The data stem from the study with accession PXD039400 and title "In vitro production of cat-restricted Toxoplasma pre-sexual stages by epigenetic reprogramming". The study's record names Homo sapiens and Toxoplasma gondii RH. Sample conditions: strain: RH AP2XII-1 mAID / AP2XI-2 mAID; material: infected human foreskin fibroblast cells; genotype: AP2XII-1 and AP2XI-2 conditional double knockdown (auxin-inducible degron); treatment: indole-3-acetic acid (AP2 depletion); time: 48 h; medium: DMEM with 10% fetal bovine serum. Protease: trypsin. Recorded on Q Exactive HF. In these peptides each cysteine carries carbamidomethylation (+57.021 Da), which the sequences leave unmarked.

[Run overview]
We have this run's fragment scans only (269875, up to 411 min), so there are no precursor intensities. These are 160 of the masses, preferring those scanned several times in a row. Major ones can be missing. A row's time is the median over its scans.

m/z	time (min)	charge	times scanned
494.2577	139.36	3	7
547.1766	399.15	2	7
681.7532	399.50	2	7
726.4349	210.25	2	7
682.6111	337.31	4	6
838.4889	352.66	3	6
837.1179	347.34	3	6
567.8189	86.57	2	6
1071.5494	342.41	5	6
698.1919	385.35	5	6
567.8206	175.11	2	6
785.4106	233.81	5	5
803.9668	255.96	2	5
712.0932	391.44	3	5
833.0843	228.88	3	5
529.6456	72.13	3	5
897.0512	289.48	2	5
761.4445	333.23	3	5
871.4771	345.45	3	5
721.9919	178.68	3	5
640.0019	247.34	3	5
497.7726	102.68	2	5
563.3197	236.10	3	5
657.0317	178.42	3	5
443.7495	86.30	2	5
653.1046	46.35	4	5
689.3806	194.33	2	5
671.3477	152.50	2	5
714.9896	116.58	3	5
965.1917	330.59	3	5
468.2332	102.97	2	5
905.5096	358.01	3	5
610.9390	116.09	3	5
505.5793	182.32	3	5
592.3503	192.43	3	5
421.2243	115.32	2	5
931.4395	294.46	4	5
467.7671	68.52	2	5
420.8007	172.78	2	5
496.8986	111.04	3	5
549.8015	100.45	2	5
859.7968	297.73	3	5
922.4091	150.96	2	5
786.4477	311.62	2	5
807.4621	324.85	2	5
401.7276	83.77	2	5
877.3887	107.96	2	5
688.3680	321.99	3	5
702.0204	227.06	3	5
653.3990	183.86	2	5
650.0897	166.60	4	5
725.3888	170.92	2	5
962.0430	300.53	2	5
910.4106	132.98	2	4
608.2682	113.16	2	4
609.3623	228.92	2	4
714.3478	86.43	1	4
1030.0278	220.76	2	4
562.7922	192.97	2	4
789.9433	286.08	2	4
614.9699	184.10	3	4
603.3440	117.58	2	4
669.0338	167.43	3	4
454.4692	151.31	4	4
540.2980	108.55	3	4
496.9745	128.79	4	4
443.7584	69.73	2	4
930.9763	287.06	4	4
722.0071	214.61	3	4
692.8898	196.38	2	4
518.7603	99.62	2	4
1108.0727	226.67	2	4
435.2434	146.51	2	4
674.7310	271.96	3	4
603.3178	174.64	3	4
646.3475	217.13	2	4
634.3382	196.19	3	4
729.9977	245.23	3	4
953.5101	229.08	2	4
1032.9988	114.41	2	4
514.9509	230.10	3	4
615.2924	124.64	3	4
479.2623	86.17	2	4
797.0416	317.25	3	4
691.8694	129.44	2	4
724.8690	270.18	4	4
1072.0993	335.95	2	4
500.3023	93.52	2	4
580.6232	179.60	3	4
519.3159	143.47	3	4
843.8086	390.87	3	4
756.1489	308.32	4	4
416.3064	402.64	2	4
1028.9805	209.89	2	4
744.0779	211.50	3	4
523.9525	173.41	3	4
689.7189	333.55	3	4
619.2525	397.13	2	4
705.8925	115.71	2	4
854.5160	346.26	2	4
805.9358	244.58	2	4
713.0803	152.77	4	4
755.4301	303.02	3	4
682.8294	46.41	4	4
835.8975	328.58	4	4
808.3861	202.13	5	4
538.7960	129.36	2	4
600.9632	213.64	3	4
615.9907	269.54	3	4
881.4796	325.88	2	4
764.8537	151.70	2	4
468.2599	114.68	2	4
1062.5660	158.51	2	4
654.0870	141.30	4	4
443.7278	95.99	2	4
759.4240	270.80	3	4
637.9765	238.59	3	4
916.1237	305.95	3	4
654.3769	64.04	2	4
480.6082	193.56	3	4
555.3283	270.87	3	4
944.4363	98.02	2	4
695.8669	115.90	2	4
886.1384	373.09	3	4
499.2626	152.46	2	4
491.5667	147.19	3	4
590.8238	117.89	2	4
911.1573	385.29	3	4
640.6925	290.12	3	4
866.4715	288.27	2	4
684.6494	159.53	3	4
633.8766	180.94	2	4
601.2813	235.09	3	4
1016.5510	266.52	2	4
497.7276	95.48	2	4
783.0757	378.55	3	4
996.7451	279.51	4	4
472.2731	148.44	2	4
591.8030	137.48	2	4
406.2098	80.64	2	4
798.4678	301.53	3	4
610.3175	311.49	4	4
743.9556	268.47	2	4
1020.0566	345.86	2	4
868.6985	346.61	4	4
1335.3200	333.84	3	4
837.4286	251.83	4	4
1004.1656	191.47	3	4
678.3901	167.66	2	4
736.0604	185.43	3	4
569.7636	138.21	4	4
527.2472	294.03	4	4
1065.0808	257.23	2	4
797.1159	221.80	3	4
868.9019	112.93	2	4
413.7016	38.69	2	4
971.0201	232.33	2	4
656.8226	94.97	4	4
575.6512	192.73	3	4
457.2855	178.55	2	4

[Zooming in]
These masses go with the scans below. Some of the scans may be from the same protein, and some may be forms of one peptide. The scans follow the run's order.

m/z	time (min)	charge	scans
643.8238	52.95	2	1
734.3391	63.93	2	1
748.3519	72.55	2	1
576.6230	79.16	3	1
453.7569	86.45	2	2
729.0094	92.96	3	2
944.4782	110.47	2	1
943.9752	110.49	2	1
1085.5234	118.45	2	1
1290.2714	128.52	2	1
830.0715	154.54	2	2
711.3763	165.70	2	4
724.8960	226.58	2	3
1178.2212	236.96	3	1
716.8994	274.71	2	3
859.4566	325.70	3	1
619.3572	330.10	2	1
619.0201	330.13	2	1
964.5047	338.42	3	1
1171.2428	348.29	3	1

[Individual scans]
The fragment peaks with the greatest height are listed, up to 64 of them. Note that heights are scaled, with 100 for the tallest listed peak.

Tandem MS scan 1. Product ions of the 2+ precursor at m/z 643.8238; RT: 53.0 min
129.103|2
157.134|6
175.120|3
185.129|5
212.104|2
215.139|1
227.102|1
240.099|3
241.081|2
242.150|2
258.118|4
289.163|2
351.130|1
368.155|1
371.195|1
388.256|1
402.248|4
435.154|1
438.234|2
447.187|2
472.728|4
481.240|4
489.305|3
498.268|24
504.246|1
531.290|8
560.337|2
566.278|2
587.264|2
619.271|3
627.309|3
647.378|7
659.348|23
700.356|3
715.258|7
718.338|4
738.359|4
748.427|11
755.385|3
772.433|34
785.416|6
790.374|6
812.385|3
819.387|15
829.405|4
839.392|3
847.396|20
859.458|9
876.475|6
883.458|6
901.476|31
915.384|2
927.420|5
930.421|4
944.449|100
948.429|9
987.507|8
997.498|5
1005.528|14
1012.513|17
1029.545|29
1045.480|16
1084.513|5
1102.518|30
Best match: AIGTPGYEPPER
Conf.: 99%
Alternatives: none close
Interpreted peaks: y1 at 175.120 | y4 at 498.268 | y5 at 627.309 | y6 at 790.374 | y7 at 847.396 | y8 at 944.449 | y8(2+) at 472.728 | y10 at 1102.518 | b2 at 185.129 | b3 at 242.150 | y4-NH3 at 481.240 | y8-NH3 at 927.420 | y10-H2O at 1084.513 | a2 at 157.134 | int EP at 227.102 | int PGYE at 447.187

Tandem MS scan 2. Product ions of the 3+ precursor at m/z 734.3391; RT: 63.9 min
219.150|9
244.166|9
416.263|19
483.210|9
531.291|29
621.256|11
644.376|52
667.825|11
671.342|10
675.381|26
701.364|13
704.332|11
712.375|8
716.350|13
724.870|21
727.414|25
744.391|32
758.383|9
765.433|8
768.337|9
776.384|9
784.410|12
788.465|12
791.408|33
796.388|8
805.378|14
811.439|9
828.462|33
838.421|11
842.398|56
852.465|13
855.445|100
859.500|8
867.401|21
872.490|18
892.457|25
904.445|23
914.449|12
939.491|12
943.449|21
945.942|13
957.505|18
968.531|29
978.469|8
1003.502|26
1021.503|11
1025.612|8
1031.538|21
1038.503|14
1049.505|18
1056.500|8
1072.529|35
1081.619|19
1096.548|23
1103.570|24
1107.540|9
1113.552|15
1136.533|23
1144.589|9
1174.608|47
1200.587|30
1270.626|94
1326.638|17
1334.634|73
Best match: VFM[+15.9949]SEKEPTDETM[+15.9949]LDLQR
Conf.: 90%
Alternatives: none close
Interpreted peaks: y3 at 416.263 | y4 at 531.291 | y5 at 644.376 | y6 at 791.408 | y7 at 892.457 | y8 at 1021.503 | y9 at 1136.533 | y11 at 1334.634 | y11(2+) at 667.825 | y13(2+) at 796.388 | b7 at 867.401 | y6-CH4SO at 727.414 | y7-CH4SO at 828.462 | y8-CH4SO at 957.505 | y8-H2O at 1003.502 | y9-CH4SO at 1072.529 | y11-CH4SO at 1270.626 | a2 at 219.150

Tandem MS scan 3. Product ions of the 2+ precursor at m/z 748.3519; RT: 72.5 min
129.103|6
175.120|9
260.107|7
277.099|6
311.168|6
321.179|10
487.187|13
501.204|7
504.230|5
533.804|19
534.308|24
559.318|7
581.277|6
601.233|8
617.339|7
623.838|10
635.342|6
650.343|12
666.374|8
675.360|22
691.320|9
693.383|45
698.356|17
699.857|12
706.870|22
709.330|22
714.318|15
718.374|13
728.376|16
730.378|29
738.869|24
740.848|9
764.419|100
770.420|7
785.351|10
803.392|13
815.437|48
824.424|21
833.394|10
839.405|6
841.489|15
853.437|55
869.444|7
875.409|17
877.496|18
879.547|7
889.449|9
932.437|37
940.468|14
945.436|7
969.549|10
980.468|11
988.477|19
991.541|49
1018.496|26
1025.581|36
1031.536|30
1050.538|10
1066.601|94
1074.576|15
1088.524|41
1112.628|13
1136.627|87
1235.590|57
Best match: MQFGVEEDQNGLK isolated at M+1
Conf.: 80%
Alternatives: none close
Interpreted peaks: y5 at 559.318 | y7 at 803.392 | y8 at 932.437 | y10 at 1088.524 | y11 at 1235.590 | b2 at 260.107 | y1-H2O at 129.103

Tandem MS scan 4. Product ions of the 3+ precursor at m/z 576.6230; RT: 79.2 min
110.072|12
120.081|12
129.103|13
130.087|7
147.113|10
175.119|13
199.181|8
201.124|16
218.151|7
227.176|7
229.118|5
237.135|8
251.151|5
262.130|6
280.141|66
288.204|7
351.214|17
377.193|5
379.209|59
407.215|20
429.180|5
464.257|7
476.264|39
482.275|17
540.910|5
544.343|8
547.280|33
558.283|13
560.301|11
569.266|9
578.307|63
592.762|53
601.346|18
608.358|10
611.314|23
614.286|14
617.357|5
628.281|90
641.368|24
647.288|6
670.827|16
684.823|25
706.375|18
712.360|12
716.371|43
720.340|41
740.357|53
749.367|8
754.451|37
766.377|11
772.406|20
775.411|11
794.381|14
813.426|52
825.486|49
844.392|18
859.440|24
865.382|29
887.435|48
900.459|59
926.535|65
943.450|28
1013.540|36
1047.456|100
Best match: RLPDEEFCHAIAAAK
Conf.: 99%
Alternatives: none close
Interpreted peaks: y1 at 147.113 | y2 at 218.151 | y6 at 544.343 | b4 at 482.275 | b5 at 611.314 | b6 at 740.357 | b7 at 887.435 | b8 at 1047.456 | b9(2+) at 592.762 | b10(2+) at 628.281 | b11(2+) at 684.823 | b12(2+) at 720.340 | y1-H2O at 129.103 | y1-NH3 at 130.087 | y2-NH3 at 201.124 | b3-H2O(2+) at 175.119 | b4-H2O at 464.257 | a6 at 712.360 | Imm-H at 110.072 | Imm-F at 120.081

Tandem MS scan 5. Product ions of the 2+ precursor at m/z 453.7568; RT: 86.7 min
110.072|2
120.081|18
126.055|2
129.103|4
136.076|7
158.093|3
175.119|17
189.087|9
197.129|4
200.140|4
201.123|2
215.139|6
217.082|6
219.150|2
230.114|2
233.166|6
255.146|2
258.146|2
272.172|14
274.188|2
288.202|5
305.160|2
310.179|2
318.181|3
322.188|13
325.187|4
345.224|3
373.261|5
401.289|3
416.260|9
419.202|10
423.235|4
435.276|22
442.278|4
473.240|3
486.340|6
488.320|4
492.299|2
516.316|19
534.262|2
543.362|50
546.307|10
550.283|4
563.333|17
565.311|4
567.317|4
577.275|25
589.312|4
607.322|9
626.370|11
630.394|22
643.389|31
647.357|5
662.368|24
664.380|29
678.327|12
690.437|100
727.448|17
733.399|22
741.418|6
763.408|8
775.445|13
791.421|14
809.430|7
Best match: SEFGLVVR
Conf.: 99%
Alternatives: none close
Interpreted peaks: y1 at 175.119 | y2 at 274.188 | y3 at 373.261 | y4 at 486.340 | y5 at 543.362 | y6 at 690.437 | b2 at 217.082 | b5 at 534.262 | y1-NH3 at 158.093 | a2 at 189.087 | int FGL at 318.181 | Imm-F at 120.081

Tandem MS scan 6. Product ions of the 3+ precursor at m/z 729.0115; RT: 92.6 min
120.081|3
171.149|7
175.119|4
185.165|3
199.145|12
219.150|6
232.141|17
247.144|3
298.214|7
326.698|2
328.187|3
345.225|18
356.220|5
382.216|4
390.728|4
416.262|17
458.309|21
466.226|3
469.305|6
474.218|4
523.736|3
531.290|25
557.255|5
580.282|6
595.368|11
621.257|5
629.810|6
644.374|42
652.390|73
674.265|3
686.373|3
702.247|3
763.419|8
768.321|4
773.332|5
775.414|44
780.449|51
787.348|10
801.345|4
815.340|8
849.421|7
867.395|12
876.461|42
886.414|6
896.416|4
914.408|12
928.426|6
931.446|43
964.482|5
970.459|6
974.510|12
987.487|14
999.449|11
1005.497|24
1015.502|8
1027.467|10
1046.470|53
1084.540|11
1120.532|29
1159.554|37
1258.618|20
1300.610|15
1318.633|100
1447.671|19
Relative to scan 2, the neutral mass is about 15.98 Da lighter. Shared peaks include that scan's b7, y3, y4 and y5. Moved by the same mass: scan 2's y6 to 775.414, y7 to 876.461, y9 to 1120.532, y11 to 1318.633.
Best match: VFM[+15.9949]SEKEPTDETMLDLQR
Conf.: 99%
Alternatives: none close
Interpreted peaks: y1 at 175.119 | y3 at 416.262 | y4 at 531.290 | y5 at 644.374 | y6 at 775.414 | y7 at 876.461 | y8 at 1005.497 | y9 at 1120.532 | y11 at 1318.633 | y12 at 1447.671 | b2 at 247.144 | b7 at 867.395 | y8-H2O at 987.487 | y11-H2O at 1300.610 | b8-NH3(2+) at 474.218 | a2 at 219.150 | Imm-F at 120.081

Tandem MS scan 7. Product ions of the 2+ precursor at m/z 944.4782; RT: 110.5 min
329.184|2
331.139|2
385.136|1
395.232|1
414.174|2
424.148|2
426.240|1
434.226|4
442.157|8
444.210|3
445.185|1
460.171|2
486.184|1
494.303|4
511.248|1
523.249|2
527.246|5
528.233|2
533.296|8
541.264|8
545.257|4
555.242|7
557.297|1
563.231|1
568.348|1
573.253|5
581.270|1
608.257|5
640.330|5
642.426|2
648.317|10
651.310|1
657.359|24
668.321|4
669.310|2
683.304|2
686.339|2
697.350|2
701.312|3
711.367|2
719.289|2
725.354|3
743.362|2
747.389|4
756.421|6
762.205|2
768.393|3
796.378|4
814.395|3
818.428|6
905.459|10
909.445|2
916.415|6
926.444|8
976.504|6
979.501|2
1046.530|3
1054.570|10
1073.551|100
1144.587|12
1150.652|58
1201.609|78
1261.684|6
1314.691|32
Best match: EDTGGLLGAPASAVDVSEAK isolated at M+1
Conf.: 99%
Alternatives: none close
Interpreted peaks: y4 at 434.226 | y5 at 533.296 | y6 at 648.317 | y7 at 747.389 | y8 at 818.428 | y9 at 905.459 | y10 at 976.504 | y11 at 1073.551 | y12 at 1144.587 | y13 at 1201.609 | y14 at 1314.691 | b5 at 460.171 | b6 at 573.253 | b7 at 686.339 | b8 at 743.362 | b9 at 814.395 | y3-H2O at 329.184 | b4-H2O at 385.136 | b5-H2O at 442.157 | b6-H2O at 555.242 | b7-H2O at 668.321 | b8-H2O at 725.354 | b9-H2O at 796.378 | a6 at 545.257 | int PASAVD at 541.264

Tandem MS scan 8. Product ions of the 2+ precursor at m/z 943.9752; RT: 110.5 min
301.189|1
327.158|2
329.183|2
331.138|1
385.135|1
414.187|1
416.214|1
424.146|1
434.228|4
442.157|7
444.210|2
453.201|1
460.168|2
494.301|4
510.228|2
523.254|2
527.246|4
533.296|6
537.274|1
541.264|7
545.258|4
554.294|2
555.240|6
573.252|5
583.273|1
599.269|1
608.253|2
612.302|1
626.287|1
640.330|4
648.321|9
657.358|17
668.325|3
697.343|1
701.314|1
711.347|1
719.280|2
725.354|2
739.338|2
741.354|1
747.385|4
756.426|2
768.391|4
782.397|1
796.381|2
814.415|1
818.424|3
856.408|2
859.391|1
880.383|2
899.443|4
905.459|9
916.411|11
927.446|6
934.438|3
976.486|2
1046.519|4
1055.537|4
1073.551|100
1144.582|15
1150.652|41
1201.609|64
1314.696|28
Best match: EDTGGLLGAPASAVDVSEAK
Conf.: 99%
Alternatives: none close
Interpreted peaks: y4 at 434.228 | y5 at 533.296 | y6 at 648.321 | y7 at 747.385 | y8 at 818.424 | y9 at 905.459 | y10 at 976.486 | y11 at 1073.551 | y11(2+) at 537.274 | y12 at 1144.582 | y13 at 1201.609 | y14 at 1314.696 | b5 at 460.168 | b6 at 573.252 | y3-H2O at 329.183 | y4-H2O at 416.214 | y11-H2O at 1055.537 | b4-H2O at 385.135 | b5-H2O at 442.157 | b6-H2O at 555.240 | b7-H2O at 668.325 | b8-H2O at 725.354 | b9-H2O at 796.381 | a6 at 545.258 | int PASAVD at 541.264

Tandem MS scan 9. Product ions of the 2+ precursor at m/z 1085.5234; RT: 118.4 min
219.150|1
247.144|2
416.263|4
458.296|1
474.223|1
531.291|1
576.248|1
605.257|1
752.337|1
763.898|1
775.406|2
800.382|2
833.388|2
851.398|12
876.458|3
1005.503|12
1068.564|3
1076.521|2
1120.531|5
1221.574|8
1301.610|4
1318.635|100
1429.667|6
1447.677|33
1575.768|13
Best match: VFMSEKEPTDETMLDLQR isolated at M+1
Conf.: 99%
Alternatives: none close
Interpreted peaks: y3 at 416.263 | y4 at 531.291 | y6 at 775.406 | y7 at 876.458 | y8 at 1005.503 | y9 at 1120.531 | y10 at 1221.574 | y11 at 1318.635 | y12 at 1447.677 | y13 at 1575.768 | b2 at 247.144 | b7 at 851.398 | y11-NH3 at 1301.610 | y12-H2O at 1429.667 | b5-H2O at 576.248 | b7-H2O at 833.388 | a2 at 219.150

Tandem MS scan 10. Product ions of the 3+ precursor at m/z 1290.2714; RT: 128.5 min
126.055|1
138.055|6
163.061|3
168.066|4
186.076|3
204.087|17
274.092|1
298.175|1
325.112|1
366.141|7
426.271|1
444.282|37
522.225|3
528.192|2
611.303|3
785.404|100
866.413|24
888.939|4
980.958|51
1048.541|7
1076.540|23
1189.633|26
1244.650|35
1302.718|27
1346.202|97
Best match: GNVISSHGNPILLN[+1378.4757]SSIPEDPSIK isolated at M+2
Conf.: 90%
Alternatives: none close
Interpreted peaks: y4 at 444.282 | y7 at 785.404 | b9 at 866.413 | b11 at 1076.540 | b12 at 1189.633 | b13 at 1302.718 | y4-H2O at 426.271 | oxonium HexNAc fragment at 138.055 | oxonium HexNAc-2H2O at 168.066 | oxonium HexNAc-H2O at 186.076 | oxonium HexNAc at 204.087 | oxonium HexHexNAc at 366.141 | oxonium Hex2HexNAc at 528.192 | Y0(2+) at 1244.650 | Y1(2+) at 1346.202 | int SIP at 298.175

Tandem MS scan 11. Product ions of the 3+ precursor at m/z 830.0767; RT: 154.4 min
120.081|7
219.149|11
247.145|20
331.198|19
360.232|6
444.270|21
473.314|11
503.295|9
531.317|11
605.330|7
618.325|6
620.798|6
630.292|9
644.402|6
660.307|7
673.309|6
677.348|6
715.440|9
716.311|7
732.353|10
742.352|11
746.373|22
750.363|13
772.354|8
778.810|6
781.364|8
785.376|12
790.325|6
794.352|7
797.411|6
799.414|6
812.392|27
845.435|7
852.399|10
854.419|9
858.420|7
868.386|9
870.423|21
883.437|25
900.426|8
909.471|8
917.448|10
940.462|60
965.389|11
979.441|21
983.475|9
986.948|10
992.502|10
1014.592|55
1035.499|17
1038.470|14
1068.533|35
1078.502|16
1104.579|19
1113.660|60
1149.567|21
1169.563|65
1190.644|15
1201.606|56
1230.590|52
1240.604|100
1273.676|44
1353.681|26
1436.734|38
Best match: VFVLDEADVM[+15.9949]IATQGHQDQSIR
Conf.: 90%
Alternatives: none close
Interpreted peaks: y4 at 503.295 | y5 at 618.325 | y6 at 746.373 | y7 at 883.437 | y8 at 940.462 | y9 at 1068.533 | y10 at 1169.563 | y11 at 1240.604 | y11(2+) at 620.798 | y12 at 1353.681 | y12(2+) at 677.348 | b2 at 247.145 | y13-CH4SO at 1436.734 | y13-NH3(2+) at 742.352 | b11-H2O at 1230.590 | a2 at 219.149 | Imm-F at 120.081
Probably mixed in: IAAQCVDALAISLPSK (2+), giving y3 at 331.198 | y5 at 531.317 | y6 at 644.402 | y7 at 715.440 | y11 at 1113.660 | y12 at 1273.676

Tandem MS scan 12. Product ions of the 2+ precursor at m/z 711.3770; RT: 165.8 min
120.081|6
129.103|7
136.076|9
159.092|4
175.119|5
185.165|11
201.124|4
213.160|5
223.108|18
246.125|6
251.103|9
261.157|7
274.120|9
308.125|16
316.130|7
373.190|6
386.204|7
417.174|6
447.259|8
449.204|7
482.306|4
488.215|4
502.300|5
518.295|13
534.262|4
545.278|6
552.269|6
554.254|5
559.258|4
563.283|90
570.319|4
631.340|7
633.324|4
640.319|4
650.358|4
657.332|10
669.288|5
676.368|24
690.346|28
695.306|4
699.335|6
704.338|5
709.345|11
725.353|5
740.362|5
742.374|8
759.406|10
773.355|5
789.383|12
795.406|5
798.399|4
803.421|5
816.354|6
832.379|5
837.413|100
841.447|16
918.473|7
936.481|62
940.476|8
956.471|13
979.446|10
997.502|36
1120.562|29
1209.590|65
Best match: VISWVFGDASVNK
Conf.: 99%
Alternatives: none close
Interpreted peaks: y2 at 261.157 | y4 at 447.259 | y5 at 518.295 | y6 at 633.324 | y7 at 690.346 | y8 at 837.413 | y9 at 936.481 | y11 at 1209.590 | b2 at 213.160 | y1-H2O at 129.103 | y9-H2O at 918.473 | a2 at 185.165 | int SWV at 373.190 | Imm-F at 120.081 | Imm-W at 159.092

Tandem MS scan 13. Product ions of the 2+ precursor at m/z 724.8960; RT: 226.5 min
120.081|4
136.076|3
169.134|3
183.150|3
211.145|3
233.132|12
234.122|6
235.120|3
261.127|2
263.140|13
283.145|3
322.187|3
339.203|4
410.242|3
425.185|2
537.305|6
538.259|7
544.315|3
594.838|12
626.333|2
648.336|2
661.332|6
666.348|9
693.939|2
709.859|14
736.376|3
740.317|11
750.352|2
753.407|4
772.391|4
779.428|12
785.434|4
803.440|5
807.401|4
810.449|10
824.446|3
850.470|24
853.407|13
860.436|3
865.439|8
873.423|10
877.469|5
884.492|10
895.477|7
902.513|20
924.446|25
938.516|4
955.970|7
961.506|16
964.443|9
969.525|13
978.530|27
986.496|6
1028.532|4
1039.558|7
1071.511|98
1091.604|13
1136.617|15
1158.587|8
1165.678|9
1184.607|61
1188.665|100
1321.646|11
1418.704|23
Best match: M[+15.9949]LPLQALETAAFK
Conf.: 99%
Alternatives: none close
Interpreted peaks: y5 at 537.305 | y6 at 666.348 | y7 at 779.428 | y8 at 850.470 | y9 at 978.530 | y10 at 1091.604 | y11 at 1188.665 | y11(2+) at 594.838 | b2 at 261.127 | y6-H2O at 648.336 | y9-NH3 at 961.506 | a2 at 233.132 | int PLQ at 339.203 | int PLQA at 410.242 | Imm-F at 120.081
Probably mixed in: NFYELSPHIFALSDEAYR (3+), giving b3 at 425.185 | y7 at 853.407 | y8 at 924.446 | y9 at 1071.511 | y10 at 1184.607 | y12 at 1418.704

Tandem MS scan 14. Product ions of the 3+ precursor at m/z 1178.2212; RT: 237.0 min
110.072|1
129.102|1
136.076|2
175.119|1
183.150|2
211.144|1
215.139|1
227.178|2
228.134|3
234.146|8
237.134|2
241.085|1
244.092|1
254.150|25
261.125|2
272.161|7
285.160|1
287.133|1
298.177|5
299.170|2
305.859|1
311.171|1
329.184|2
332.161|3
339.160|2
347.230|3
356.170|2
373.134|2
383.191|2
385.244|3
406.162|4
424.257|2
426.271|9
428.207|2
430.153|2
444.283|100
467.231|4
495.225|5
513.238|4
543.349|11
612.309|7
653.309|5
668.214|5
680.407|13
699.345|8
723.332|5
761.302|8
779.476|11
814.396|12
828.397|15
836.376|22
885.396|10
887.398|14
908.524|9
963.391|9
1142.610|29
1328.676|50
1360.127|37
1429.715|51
Best match: unknown

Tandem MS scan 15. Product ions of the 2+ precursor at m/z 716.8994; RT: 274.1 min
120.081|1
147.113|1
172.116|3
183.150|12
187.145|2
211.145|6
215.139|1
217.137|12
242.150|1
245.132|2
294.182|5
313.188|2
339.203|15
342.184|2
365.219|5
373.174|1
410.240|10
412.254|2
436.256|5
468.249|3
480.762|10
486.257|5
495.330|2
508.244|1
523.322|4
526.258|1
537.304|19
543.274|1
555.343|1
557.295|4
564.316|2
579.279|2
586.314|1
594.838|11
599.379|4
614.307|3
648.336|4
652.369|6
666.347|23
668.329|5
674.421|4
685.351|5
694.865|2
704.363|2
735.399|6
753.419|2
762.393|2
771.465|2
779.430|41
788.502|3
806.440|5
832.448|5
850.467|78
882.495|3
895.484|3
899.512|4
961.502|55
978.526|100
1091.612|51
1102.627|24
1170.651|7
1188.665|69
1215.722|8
Relative to scan 13, the neutral mass is about 15.99 Da lighter. Recurring here: that scan's y5, y6, y7, y8, y9, y10, y11 and y11(2+). Moved by the same mass: scan 13's b2 to 245.132.
Best match: MLPLQALETAAFK
Conf.: 99%
Alternatives: none close
Interpreted peaks: y1 at 147.113 | y2 at 294.182 | y3 at 365.219 | y4 at 436.256 | y5 at 537.304 | y6 at 666.347 | y7 at 779.430 | y8 at 850.467 | y9 at 978.526 | y10 at 1091.612 | y11 at 1188.665 | y11(2+) at 594.838 | b2 at 245.132 | b3 at 342.184 | y6-H2O at 648.336 | y9-NH3 at 961.502 | y9-H2O(2+) at 480.762 | y11-H2O at 1170.651 | a2 at 217.137 | int LP-CO at 183.150 | int LP at 211.145 | int LQ at 242.150 | int LQA at 313.188 | int PLQ at 339.203 | int ETAA at 373.174 | int PLQA at 410.240 | int PLQAL at 523.322 | int PLQALE at 652.369 | Imm-F at 120.081

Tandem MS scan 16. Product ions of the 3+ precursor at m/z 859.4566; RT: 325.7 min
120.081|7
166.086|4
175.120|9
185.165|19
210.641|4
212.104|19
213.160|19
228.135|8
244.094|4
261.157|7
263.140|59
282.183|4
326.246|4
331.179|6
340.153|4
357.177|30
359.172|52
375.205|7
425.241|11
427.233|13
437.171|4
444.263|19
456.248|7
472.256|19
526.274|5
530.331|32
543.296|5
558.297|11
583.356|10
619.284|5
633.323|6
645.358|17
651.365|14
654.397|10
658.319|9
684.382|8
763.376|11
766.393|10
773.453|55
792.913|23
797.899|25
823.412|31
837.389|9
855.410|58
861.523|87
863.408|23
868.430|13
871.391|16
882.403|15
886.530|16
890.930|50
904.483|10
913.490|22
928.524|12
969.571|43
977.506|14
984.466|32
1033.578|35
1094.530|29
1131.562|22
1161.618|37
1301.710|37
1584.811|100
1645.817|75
Best match: VILPNFLANGGDGFQM[+15.9949]IKDELLR
Conf.: 90%
Alternatives: none close
Interpreted peaks: y1 at 175.120 | y4 at 530.331 | y5 at 645.358 | y6 at 773.453 | y7 at 886.530 | y8 at 1033.578 | y14(2+) at 797.899 | b2 at 213.160 | b3 at 326.246 | y8-CH4SO at 969.571 | a2 at 185.165 | Imm-F at 120.081

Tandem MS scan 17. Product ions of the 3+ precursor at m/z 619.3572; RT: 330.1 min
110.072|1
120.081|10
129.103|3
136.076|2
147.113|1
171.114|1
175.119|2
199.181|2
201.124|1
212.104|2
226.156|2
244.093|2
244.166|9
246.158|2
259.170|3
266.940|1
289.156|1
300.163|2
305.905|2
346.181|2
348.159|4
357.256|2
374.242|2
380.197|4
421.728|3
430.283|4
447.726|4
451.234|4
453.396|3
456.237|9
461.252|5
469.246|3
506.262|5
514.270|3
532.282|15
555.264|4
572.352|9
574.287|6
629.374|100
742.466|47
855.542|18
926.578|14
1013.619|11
Best match: M[+15.9949]SLIAPNVSAILGAALAAR isolated at M+1
Conf.: 99%
Alternatives: none close
Interpreted peaks: y1 at 175.119 | y2 at 246.158 | y4 at 430.283 | y6 at 572.352 | y7 at 629.374 | y8 at 742.466 | y9 at 855.542 | y10 at 926.578 | y11 at 1013.619 | b3 at 348.159 | b4 at 461.252 | b5 at 532.282 | y3-NH3 at 300.163 | b5-H2O at 514.270 | int LG at 171.114 | int SL at 201.124 | int PN at 212.104

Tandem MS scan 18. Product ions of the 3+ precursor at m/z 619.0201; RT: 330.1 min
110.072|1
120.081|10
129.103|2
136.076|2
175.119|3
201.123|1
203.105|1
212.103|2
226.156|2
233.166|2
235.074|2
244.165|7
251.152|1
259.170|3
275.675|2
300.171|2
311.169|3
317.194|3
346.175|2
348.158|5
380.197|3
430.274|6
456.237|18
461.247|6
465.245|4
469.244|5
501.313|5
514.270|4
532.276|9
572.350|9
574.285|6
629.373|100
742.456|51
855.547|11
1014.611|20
Best match: M[+15.9949]SLIAPNVSAILGAALAAR
Conf.: 99%
Alternatives: none close
Interpreted peaks: y1 at 175.119 | y3 at 317.194 | y4 at 430.274 | y5 at 501.313 | y6 at 572.350 | y7 at 629.373 | y8 at 742.456 | y9 at 855.547 | b2 at 235.074 | b3 at 348.158 | b4 at 461.247 | b5 at 532.276 | y3-NH3 at 300.171 | b5-H2O at 514.270 | int SL at 201.123 | int PN at 212.103 | int PNV at 311.169 | int PNVSA at 469.244

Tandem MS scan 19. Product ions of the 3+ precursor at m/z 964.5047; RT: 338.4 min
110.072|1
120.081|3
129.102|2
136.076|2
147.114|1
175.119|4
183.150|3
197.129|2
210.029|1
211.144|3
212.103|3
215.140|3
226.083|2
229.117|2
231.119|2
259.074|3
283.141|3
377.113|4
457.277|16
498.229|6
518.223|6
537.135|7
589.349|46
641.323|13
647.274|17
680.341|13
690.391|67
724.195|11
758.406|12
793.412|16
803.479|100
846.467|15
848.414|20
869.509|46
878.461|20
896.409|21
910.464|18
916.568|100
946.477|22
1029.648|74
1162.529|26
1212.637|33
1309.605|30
Best match: AGATGSAAGPSASLLCSCEILLLTPVAFR isolated at M+1
Conf.: 90%
Alternatives: none close
Interpreted peaks: y1 at 175.119 | y5 at 589.349 | y6 at 690.391 | y7 at 803.479 | y8 at 916.568 | y9 at 1029.648 | b15 at 1212.637 | b4-H2O at 283.141 | b7-H2O at 498.229 | int PV at 197.129 | int LT at 215.140 | int SCE at 377.113 | Imm-F at 120.081

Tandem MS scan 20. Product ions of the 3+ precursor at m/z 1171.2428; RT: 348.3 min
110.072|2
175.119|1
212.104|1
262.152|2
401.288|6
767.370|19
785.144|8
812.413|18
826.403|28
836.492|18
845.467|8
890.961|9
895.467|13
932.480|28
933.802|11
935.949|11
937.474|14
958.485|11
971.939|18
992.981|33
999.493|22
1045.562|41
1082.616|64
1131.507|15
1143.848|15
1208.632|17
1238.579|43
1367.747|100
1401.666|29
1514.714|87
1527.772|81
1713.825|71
Best match: ERPTPADGIWDYLHFADCPSTPELVQDLIR
Conf.: 90%
Alternatives: none close
Interpreted peaks: y1 at 175.119 | y3 at 401.288 | y9 at 1082.616 | y12 at 1367.747 | y13 at 1527.772 | y15 at 1713.825 | y17(2+) at 999.493 | b7 at 767.370 | b9 at 937.474 | b11 at 1238.579 | b12 at 1401.666 | b13 at 1514.714 | b14(2+) at 826.403 | b17(2+) at 992.981 | Imm-H at 110.072

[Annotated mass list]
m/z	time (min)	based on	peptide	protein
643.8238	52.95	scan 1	AIGTPGYEPPER	ROP18
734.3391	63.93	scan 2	VFM[+15.9949]SEKEPTDETM[+15.9949]LDLQR	ROP18
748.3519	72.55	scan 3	MQFGVEEDQNGLK isolated at M+1 (uncertain)	SnoRNA binding domain-containing protein (B9QJN0), if the peptide is right
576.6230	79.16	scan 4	RLPDEEFCHAIAAAK	SnoRNA binding domain-containing protein (B9QJN0)
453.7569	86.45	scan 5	SEFGLVVR	ROP18
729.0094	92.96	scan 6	VFM[+15.9949]SEKEPTDETMLDLQR	ROP18
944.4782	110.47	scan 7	EDTGGLLGAPASAVDVSEAK isolated at M+1	SnoRNA binding domain-containing protein (B9QJN0)
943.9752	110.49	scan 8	EDTGGLLGAPASAVDVSEAK	SnoRNA binding domain-containing protein (B9QJN0)
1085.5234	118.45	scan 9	VFMSEKEPTDETMLDLQR isolated at M+1	ROP18
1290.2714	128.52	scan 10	GNVISSHGNPILLN[+1378.4757]SSIPEDPSIK isolated at M+2	NT5E
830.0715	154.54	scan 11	VFVLDEADVM[+15.9949]IATQGHQDQSIR	DDX19A (or a close relative)
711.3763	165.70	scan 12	VISWVFGDASVNK	ROP18
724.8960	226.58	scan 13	M[+15.9949]LPLQALETAAFK	ROP18
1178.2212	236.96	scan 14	unknown	-
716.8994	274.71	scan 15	MLPLQALETAAFK	ROP18
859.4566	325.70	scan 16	VILPNFLANGGDGFQM[+15.9949]IKDELLR	NT5E
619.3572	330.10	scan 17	M[+15.9949]SLIAPNVSAILGAALAAR isolated at M+1	SnoRNA binding domain-containing protein (B9QJN0)
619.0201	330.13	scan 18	M[+15.9949]SLIAPNVSAILGAALAAR	SnoRNA binding domain-containing protein (B9QJN0)
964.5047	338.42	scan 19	AGATGSAAGPSASLLCSCEILLLTPVAFR isolated at M+1	SnoRNA binding domain-containing protein (B9QJN0)
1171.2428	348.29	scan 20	ERPTPADGIWDYLHFADCPSTPELVQDLIR	ROP18

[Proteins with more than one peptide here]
- Scans 1, 2, 5, 6, 9, 12, 13, 15 and 20: 6 peptides of Serine/threonine-protein kinase ROP18 (ROP18, Q2PAY2, Toxoplasma gondii). These scans cover residues 282-299, 366-386, 440-451, 480-509 and 520-532 of its 554 residues.
- Scans 4, 7, 8, 17, 18 and 19: 4 peptides of SnoRNA binding domain-containing protein (BN1205_103810, B9QJN0, Toxoplasma gondii). These scans cover residues 41-60, 220-234, 254-272 and 308-336 of its 553 residues. Scan 3 may belong here too.
- Scans 10 and 16: 2 peptides of 5'-nucleotidase (NT5E, P21589, Homo sapiens). These scans cover residues 298-321 and 495-517 of its 574 residues.